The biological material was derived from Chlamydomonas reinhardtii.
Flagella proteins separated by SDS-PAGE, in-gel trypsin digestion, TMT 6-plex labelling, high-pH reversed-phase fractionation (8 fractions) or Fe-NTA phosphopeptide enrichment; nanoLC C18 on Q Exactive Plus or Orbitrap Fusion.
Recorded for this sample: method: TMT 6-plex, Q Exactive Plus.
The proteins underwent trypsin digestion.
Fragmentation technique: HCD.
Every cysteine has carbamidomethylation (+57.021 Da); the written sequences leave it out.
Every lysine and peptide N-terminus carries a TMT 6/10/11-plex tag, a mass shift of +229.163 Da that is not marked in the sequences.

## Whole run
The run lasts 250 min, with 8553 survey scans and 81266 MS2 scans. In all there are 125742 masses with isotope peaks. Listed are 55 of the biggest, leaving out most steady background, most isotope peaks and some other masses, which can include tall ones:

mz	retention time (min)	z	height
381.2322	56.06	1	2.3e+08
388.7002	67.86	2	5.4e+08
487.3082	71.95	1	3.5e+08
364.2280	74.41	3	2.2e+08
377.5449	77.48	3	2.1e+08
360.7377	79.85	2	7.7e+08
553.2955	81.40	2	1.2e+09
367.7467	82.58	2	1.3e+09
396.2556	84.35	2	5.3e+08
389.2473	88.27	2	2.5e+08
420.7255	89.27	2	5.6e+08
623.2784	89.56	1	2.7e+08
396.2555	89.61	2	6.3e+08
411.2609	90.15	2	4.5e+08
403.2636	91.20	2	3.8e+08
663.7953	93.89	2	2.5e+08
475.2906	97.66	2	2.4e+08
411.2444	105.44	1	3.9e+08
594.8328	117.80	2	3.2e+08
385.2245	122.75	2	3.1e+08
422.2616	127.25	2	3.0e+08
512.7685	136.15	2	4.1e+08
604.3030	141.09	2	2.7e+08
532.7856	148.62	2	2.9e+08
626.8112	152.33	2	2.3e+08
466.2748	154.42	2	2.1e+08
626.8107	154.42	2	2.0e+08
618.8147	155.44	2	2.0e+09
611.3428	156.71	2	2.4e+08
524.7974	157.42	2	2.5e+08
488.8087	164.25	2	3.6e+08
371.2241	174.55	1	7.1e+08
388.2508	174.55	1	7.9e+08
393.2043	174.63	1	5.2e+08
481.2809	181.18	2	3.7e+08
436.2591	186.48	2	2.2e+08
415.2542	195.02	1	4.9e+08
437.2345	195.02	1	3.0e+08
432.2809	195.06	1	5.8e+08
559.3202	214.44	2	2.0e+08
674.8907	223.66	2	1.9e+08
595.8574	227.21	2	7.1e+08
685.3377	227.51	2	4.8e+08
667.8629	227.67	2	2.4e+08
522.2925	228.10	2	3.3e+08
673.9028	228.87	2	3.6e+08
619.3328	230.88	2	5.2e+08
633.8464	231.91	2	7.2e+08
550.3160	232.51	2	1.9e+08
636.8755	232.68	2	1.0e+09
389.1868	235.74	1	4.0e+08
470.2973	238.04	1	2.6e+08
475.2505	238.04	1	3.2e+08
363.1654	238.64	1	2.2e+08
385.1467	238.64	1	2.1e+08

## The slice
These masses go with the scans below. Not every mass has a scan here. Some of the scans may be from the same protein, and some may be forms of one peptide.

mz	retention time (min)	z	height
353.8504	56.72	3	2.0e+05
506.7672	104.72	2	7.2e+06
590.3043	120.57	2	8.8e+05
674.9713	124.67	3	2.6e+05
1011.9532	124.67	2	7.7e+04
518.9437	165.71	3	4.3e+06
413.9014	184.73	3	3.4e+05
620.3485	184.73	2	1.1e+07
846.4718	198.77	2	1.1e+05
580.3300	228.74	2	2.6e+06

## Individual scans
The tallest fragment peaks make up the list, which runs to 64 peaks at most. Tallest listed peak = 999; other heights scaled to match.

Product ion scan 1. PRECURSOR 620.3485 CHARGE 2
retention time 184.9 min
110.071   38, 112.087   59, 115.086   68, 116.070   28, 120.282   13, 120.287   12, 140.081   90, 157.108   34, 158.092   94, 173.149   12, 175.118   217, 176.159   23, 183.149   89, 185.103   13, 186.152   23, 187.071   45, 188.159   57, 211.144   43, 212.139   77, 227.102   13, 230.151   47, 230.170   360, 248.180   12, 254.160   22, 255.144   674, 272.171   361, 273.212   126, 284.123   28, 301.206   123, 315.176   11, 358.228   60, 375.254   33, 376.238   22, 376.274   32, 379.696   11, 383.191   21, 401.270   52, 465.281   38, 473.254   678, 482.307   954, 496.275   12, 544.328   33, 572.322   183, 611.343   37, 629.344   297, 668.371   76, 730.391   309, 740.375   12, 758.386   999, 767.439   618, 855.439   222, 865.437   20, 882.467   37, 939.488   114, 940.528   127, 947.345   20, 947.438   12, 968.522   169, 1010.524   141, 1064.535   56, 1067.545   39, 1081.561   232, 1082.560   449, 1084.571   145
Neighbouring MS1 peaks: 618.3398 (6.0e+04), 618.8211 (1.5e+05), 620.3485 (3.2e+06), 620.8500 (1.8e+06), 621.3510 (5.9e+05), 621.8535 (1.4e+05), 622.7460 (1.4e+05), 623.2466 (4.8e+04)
Fragment ions: y1 +R 175.118 | y2 +P 272.171 | y4 +PI 482.307 | y6 +GE 668.371 | y7 +V 767.439 | y8 +D 882.467 | y9 +G 939.488 | b1 +A 301.206 | b2 +G 358.228 | b3 +D 473.254 | b4 +V 572.322 | b5 +G 629.344 | b6 +E 758.386 | b7 +P 855.439 | b8 +I 968.522 | y1-H2O 157.108 | y1-NH3 158.092 | y2-H2O 254.160 | y2-NH3 255.144 | y4-NH3 465.281 | y8-NH3 865.437 | b6-H2O 740.375 | a1 273.212 | a4 544.328 | a6 730.391 | a8 940.528 | int PI-CO 183.149 | int GE 187.071 | int PI 211.144 | int EP 227.102 | int GEP 284.123 | int VGEP 383.191 | imm(R-NH3) 112.087 | intact tag 230.170
Putative peptide: AGDVGEPIPR 0.99
Protein: Thiamine pyrimidine synthase (CHLRE_07g332450v5, A8IGU4)

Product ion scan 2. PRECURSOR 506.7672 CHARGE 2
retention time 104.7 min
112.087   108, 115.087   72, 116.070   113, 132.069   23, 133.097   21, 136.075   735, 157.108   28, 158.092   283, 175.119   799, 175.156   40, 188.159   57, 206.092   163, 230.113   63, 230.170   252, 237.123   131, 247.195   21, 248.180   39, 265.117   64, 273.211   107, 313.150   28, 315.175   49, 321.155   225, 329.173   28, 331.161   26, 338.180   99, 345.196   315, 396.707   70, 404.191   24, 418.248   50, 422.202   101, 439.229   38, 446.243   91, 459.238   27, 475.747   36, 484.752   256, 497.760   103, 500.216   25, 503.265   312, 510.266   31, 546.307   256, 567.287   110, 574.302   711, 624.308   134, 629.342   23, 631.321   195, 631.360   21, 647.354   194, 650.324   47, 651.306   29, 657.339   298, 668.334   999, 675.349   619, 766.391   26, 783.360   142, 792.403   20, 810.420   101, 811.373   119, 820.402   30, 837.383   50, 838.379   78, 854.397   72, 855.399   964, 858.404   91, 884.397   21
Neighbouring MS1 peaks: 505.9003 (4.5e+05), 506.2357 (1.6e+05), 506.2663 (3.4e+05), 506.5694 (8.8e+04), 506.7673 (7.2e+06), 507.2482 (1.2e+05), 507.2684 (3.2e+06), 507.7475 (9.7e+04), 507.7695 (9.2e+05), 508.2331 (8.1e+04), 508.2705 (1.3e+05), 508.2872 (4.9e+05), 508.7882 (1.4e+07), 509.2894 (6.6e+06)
Fragment ions: y1 +R 175.119 | y2 +Y 338.180 | y3 +T 439.229 | y4 +A 510.266 | y5 +G 567.287 | y6 +T 668.334 | b1 +D 345.196 | b2 +T 446.243 | b3 +G 503.265 | b4 +A 574.302 | b5 +T 675.349 | y1-H2O 157.108 | y1-NH3 158.092 | y2-NH3 321.155 | y3-NH3 422.202 | y6-H2O 650.324 | y6-NH3 651.306 | b5-H2O 657.339 | b6-H2O 820.402 | a2 418.248 | a4 546.307 | a5 647.354 | precursor-H2O^2 497.760 | int TGA 230.113 | int TY-CO 237.123 | int TY 265.117 | int TGAT 331.161 | imm(R-NH3) 112.087 | imm(Y) 136.075 | intact tag 230.170
Putative peptide: DTGATYR 0.99
Protein: Uncharacterized protein (CHLRE_07g321400v5, A0A2K3DJ22)

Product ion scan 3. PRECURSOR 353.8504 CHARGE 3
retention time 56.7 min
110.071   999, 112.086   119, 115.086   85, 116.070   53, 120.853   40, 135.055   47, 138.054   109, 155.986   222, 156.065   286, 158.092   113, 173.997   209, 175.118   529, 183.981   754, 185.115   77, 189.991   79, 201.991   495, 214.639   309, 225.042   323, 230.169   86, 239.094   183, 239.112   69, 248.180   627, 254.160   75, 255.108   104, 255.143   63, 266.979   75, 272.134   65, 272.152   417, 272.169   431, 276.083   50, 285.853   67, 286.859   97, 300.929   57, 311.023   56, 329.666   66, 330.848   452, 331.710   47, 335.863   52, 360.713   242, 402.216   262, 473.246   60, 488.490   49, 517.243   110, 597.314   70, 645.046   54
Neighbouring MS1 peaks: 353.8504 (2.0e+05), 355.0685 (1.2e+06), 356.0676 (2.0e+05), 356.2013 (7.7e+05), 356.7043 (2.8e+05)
Fragment ions: y1 +R 175.118 | y2 +P 272.169 | y3^2 +R 214.639 | y4^2 +D 272.152 | y5^2 +D 329.666 | b2 +GD 402.216 | b3 +D 517.243 | y1-NH3 158.092 | y2-H2O 254.160 | y2-NH3 255.143 | imm(R-NH3) 112.086 | intact tag 230.169
Putative peptide: GDDDRPR 0.85
Protein: Uncharacterized protein (CHLRE_16g648950v5, A0A2K3CSR5)

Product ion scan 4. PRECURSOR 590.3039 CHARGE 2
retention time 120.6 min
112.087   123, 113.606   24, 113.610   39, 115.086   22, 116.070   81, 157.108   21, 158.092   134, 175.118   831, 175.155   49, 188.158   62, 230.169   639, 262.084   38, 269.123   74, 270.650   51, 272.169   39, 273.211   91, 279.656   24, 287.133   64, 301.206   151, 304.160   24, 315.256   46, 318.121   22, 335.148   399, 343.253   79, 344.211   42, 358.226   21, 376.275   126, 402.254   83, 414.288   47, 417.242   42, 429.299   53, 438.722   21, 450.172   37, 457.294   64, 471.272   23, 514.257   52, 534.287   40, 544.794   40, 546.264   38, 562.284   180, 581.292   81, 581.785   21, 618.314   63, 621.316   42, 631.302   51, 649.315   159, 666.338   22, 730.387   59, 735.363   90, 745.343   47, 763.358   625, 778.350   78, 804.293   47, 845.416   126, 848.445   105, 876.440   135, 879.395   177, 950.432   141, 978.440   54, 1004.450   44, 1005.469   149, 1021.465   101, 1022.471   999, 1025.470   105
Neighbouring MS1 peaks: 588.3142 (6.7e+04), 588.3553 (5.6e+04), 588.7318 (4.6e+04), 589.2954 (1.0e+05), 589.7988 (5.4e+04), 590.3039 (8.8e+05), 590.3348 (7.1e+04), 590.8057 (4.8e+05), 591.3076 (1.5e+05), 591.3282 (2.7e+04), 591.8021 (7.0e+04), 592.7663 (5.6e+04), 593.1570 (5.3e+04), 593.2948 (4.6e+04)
Fragment ions: y1 +R 175.118 | y2 +E 304.160 | y3 +L 417.242 | y5 +SN 618.314 | y6 +C 778.350 | y7 +T 879.395 | b1 +A 301.206 | b2 +T 402.254 | b3 +C 562.284 | b4 +S 649.315 | b5 +N 763.358 | b6 +L 876.440 | y1-H2O 157.108 | y1-NH3 158.092 | y2-NH3 287.133 | y4-NH3 514.257 | b4-H2O 631.302 | b5-H2O 745.343 | a1 273.211 | a3 534.287 | a4 621.316 | a5 735.363 | a6 848.445 | precursor-H2O^2 581.292 | precursor-NH3^2 581.785 | int TC 262.084 | imm(R-NH3) 112.087 | intact tag 230.169
Putative peptide: ATCSNLER 0.99
Protein: Uncharacterized protein (CHLRE_07g321400v5, A0A2K3DJ22)

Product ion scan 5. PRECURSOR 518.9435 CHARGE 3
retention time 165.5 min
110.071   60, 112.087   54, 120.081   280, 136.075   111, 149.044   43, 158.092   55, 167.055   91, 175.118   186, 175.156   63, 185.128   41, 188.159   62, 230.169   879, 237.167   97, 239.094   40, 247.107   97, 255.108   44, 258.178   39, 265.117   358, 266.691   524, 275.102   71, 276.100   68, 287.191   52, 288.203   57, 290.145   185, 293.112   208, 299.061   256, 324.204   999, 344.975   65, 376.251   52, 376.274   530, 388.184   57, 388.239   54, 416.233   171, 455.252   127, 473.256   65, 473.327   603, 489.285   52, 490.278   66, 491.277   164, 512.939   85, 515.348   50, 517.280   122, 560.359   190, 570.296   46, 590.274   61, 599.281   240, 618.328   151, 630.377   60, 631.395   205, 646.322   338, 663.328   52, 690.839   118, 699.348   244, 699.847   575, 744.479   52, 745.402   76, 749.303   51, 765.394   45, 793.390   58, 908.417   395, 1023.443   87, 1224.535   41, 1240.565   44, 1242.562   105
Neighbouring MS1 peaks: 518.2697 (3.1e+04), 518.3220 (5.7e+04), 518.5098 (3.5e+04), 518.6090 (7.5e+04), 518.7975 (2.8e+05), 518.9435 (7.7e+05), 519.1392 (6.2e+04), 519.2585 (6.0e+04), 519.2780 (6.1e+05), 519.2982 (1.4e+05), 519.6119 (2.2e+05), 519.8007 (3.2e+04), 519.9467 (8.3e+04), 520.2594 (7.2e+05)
Fragment ions: y1 +K 376.274 | y2^2 +R 266.691 | y3^2 +D 324.204 | y5^2 +FD 455.252 | y7^2 +TE 570.296 | b1 +G 287.191 | b2 +E 416.233 | b3 +T 517.280 | b4 +E 646.322 | b5 +F 793.390 | b6 +D 908.417 | b7 +D 1023.443 | b8^2 +R 590.274 | y2-NH3 515.348 | y2-NH3^2 258.178 | y3-NH3 630.377 | y4-NH3 745.402 | a2 388.239 | a3 489.285 | a4 618.328 | a5 765.394 | precursor-H2O^3 512.939 | imm(R-NH3) 112.087 | imm(F) 120.081 | intact tag 230.169
Putative peptide: GETEFDDRK 0.99
Protein: Uncharacterized protein (CHLRE_16g648950v5, A0A2K3CSR5)

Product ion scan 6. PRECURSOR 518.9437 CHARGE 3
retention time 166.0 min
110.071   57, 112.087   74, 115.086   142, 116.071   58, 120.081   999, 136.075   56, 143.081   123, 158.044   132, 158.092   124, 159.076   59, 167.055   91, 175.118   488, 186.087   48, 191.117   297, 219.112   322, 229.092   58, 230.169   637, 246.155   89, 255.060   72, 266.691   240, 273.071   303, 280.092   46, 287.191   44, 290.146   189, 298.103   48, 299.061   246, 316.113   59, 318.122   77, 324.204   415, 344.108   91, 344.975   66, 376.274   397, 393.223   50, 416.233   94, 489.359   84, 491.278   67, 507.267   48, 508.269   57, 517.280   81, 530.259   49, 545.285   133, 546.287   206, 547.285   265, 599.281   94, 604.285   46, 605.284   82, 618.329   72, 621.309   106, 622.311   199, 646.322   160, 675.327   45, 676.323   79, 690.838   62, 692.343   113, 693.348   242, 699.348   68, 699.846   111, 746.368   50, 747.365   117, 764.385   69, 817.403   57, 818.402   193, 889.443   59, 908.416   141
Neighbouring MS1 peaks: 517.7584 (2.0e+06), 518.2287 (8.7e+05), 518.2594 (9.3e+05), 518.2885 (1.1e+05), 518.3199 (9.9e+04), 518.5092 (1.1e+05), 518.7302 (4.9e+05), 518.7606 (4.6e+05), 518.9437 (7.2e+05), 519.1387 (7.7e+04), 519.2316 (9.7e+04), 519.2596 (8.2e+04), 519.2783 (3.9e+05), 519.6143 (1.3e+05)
Same precursor as scan 5. Recurring here: scan 5's b1, b2, b3, b4, b6, y1, y2^2 and y3^2.
Fragment ions: y1 +K 376.274 | y2^2 +R 266.691 | y3^2 +D 324.204 | b1 +G 287.191 | b2 +E 416.233 | b3 +T 517.280 | b4 +E 646.322 | b6 +FD 908.416 | a4 618.329 | imm(R-NH3) 112.087 | imm(F) 120.081 | intact tag 230.169
Putative peptide: GETEFDDRK 0.99
Protein: Uncharacterized protein (CHLRE_16g648950v5, A0A2K3CSR5)

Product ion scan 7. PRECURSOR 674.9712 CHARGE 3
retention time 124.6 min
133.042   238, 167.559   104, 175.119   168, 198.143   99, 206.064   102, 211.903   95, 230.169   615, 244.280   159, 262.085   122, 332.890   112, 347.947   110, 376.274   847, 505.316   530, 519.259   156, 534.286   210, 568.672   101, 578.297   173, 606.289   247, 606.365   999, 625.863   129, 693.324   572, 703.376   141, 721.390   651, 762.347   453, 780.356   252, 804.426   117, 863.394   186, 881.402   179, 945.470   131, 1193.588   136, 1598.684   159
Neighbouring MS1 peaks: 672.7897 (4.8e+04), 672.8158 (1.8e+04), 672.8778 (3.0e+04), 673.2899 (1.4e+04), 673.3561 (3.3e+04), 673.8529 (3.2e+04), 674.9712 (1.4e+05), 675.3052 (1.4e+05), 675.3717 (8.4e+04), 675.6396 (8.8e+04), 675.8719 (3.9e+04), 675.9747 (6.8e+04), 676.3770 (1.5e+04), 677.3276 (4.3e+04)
Fragment ions: y1 +K 376.274 | y2 +E 505.316 | y3 +T 606.365 | y4 +D 721.390 | b3 +DSS 519.259 | b4 +S 606.289 | b5 +S 693.324 | b6 +S 780.356 | b7 +T 881.402 | y4-H2O 703.376 | y5-CH4SO 804.426 | b6-H2O 762.347 | b7-H2O 863.394 | a4 578.297 | int TC 262.085 | imm(C(cam)) 133.042 | intact tag 230.169
Putative peptide: DSSSSSTCNM[Oxidation]DTEK 0.99
Protein: Uncharacterized protein (CHLRE_07g321400v5, A0A2K3DJ22)

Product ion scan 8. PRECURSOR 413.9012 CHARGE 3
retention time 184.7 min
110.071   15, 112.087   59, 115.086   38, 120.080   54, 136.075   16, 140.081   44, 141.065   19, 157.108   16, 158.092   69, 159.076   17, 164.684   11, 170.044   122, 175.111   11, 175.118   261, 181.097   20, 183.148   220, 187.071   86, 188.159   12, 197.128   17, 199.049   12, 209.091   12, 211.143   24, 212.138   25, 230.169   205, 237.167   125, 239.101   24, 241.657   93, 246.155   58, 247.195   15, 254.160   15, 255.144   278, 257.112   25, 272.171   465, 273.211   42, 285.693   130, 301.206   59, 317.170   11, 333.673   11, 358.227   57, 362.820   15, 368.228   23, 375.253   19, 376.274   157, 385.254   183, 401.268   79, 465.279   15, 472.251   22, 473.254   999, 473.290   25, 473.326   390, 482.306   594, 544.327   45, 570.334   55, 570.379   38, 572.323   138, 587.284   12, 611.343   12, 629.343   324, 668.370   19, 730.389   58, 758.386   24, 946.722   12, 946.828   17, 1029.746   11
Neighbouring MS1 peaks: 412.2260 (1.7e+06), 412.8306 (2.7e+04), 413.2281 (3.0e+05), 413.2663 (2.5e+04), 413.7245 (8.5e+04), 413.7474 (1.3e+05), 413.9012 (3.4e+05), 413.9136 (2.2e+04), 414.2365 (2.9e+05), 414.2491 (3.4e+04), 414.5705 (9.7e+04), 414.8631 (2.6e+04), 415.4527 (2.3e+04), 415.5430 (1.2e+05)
The same neutral mass as scan 1, in a different charge state and at about the same time. Recurring here: scan 1's b3, b4, b5, b6, y1, y2, y4 and y6.
Fragment ions: y1 +R 175.118 | y2 +P 272.171 | y3 +I 385.254 | y4 +P 482.306 | y4^2 241.657 | y5 +E 611.343 | y6 +G 668.370 | b1 +A 301.206 | b2 +G 358.227 | b3 +D 473.254 | b4 +V 572.323 | b5 +G 629.343 | b6 +E 758.386 | y1-H2O 157.108 | y1-NH3 158.092 | y2-H2O 254.160 | y2-NH3 255.144 | y3-NH3 368.228 | y4-NH3 465.279 | a1 273.211 | a4 544.327 | a6 730.389 | int GE-CO 159.076 | int PI-CO 183.148 | int GE 187.071 | int PI 211.143 | imm(R-NH3) 112.087 | intact tag 230.169
Putative peptide: AGDVGEPIPR 0.99
Protein: Thiamine pyrimidine synthase (CHLRE_07g332450v5, A8IGU4)

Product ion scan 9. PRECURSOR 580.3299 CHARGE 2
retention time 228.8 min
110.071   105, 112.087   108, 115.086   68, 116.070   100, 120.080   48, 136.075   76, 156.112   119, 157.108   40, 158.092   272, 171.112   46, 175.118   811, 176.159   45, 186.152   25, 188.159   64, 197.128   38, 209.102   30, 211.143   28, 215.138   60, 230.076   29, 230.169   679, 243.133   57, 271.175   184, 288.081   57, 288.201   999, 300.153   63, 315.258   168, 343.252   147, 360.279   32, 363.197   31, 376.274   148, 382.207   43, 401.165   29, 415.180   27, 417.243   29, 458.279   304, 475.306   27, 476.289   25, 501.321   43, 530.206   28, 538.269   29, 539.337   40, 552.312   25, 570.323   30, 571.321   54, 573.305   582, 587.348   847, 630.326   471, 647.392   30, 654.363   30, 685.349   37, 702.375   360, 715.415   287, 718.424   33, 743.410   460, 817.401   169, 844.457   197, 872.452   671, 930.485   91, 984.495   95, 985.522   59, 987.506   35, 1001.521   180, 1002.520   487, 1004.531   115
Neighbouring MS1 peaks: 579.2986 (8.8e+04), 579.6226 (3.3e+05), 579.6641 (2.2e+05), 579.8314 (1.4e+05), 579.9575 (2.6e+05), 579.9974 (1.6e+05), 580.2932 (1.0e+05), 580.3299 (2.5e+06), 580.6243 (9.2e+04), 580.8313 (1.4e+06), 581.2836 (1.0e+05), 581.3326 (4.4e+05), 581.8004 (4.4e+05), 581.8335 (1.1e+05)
Fragment ions: y1 +R 175.118 | y2 +L 288.201 | y3 +E 417.243 | y5 +GL 587.348 | y6 +D 702.375 | y7 +D 817.401 | b1 +I 343.252 | b2 +D 458.279 | b3 +D 573.305 | b4 +G 630.326 | b5 +L 743.410 | b6 +E 872.452 | y1-H2O 157.108 | y1-NH3 158.092 | y2-NH3 271.175 | y5-NH3 570.323 | y6-NH3 685.349 | a1 315.258 | a5 715.415 | a6 844.457 | precursor-H2O^2 571.321 | int GL 171.112 | int LE-CO 215.138 | int LE 243.133 | int DDG 288.081 | int GLE 300.153 | int DDGL 401.165 | int DGLE 415.180 | imm(R-NH3) 112.087 | intact tag 230.169
Putative peptide: IDDGLELR 0.99
Protein: TATA-binding protein interacting (TIP20) domain-containing protein (CHLRE_03g177053v5, A0A2K3DXH4)

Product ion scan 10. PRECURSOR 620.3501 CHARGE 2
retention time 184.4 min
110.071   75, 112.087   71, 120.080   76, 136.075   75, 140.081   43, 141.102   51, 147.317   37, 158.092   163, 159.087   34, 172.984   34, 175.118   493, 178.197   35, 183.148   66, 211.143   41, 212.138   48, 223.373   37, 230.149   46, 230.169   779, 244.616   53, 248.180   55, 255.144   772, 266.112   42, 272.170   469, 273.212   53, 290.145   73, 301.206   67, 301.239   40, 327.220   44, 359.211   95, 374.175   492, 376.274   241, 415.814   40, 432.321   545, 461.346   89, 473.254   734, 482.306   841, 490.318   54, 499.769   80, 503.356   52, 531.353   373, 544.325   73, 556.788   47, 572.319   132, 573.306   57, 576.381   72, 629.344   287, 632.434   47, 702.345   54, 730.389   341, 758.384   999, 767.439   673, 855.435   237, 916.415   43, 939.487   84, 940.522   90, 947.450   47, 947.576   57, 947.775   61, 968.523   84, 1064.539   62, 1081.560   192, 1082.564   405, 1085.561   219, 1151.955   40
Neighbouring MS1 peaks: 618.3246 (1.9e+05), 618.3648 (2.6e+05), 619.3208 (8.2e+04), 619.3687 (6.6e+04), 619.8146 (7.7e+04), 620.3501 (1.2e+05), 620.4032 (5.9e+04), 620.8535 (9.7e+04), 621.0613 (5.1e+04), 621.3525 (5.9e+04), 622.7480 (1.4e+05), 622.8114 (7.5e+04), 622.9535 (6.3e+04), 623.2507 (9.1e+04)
Same precursor as scan 1. Recurring here: scan 1's b6, b7, b8, y1, y2, y4, y7 and y9.
Fragment ions: y1 +R 175.118 | y2 +P 272.170 | y4 +PI 482.306 | y7 +VGE 767.439 | y9 +GD 939.487 | b1 +A 301.206 | b3 +GD 473.254 | b4 +V 572.319 | b5 +G 629.344 | b6 +E 758.384 | b7 +P 855.435 | b8 +I 968.523 | y1-NH3 158.092 | y2-NH3 255.144 | a1 273.212 | a4 544.325 | a6 730.389 | a8 940.522 | int PI-CO 183.148 | int PI 211.143 | imm(R-NH3) 112.087 | intact tag 230.169
Putative peptide: AGDVGEPIPR 0.99
Protein: Thiamine pyrimidine synthase (CHLRE_07g332450v5, A8IGU4)

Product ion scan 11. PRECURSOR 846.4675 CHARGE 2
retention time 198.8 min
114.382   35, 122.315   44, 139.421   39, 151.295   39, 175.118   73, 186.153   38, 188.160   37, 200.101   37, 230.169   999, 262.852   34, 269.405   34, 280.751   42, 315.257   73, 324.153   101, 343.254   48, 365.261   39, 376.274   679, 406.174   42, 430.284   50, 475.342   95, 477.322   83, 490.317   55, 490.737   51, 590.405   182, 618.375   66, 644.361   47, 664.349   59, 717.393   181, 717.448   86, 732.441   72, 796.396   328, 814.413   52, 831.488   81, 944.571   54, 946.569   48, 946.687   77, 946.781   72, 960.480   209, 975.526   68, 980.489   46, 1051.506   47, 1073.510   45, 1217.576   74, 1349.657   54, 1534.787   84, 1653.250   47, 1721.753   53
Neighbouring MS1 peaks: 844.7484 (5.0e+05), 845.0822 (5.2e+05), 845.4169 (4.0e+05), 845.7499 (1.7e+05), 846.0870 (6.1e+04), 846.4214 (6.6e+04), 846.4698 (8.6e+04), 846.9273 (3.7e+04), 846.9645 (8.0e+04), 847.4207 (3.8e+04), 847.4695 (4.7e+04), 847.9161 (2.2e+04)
Fragment ions: y1 +K 376.274 | y2 +V 475.342 | y4 +QE 732.441 | y6 +QD 975.526 | y10 1349.657 | b1 +L 343.254 | b2 +S 430.284 | b5 +ATD 717.393 | b7 +QD 960.480 | b9 +QE 1217.576 | a1 315.257 | intact tag 230.169
Putative peptide: LSATDQDQEVK 0.65
Protein: TATA-binding protein interacting (TIP20) domain-containing protein (CHLRE_03g177053v5, A0A2K3DXH4), if the peptide is right

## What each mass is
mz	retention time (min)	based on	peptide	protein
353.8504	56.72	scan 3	GDDDRPR	Uncharacterized protein (A0A2K3CSR5)
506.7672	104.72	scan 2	DTGATYR	Uncharacterized protein (A0A2K3DJ22)
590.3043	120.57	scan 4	ATCSNLER	Uncharacterized protein (A0A2K3DJ22)
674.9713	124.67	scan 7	DSSSSSTCNM[Oxidation]DTEK	Uncharacterized protein (A0A2K3DJ22)
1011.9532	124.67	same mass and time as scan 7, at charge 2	DSSSSSTCNM[Oxidation]DTEK	Uncharacterized protein (A0A2K3DJ22)
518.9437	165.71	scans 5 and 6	GETEFDDRK	Uncharacterized protein (A0A2K3CSR5)
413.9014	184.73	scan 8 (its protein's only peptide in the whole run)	AGDVGEPIPR	Thiamine pyrimidine synthase (A8IGU4) (rests on one peptide)
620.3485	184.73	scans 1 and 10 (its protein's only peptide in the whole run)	AGDVGEPIPR	Thiamine pyrimidine synthase (A8IGU4) (rests on one peptide)
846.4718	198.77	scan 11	LSATDQDQEVK (uncertain)	TATA-binding protein interacting (TIP20) domain-containing protein (A0A2K3DXH4), if the peptide is right
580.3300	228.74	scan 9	IDDGLELR	TATA-binding protein interacting (TIP20) domain-containing protein (A0A2K3DXH4)

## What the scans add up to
- Scans 2, 4 and 7: 3 peptides of Uncharacterized protein (CHLRE_07g321400v5, A0A2K3DJ22). These scans cover residues 604-617, 1148-1154 and 1282-1289 of its 1914 residues.
- Scans 3, 5 and 6: 2 peptides of Uncharacterized protein (CHLRE_16g648950v5, A0A2K3CSR5). These scans cover residues 76-82 and 91-99 of its 494 residues.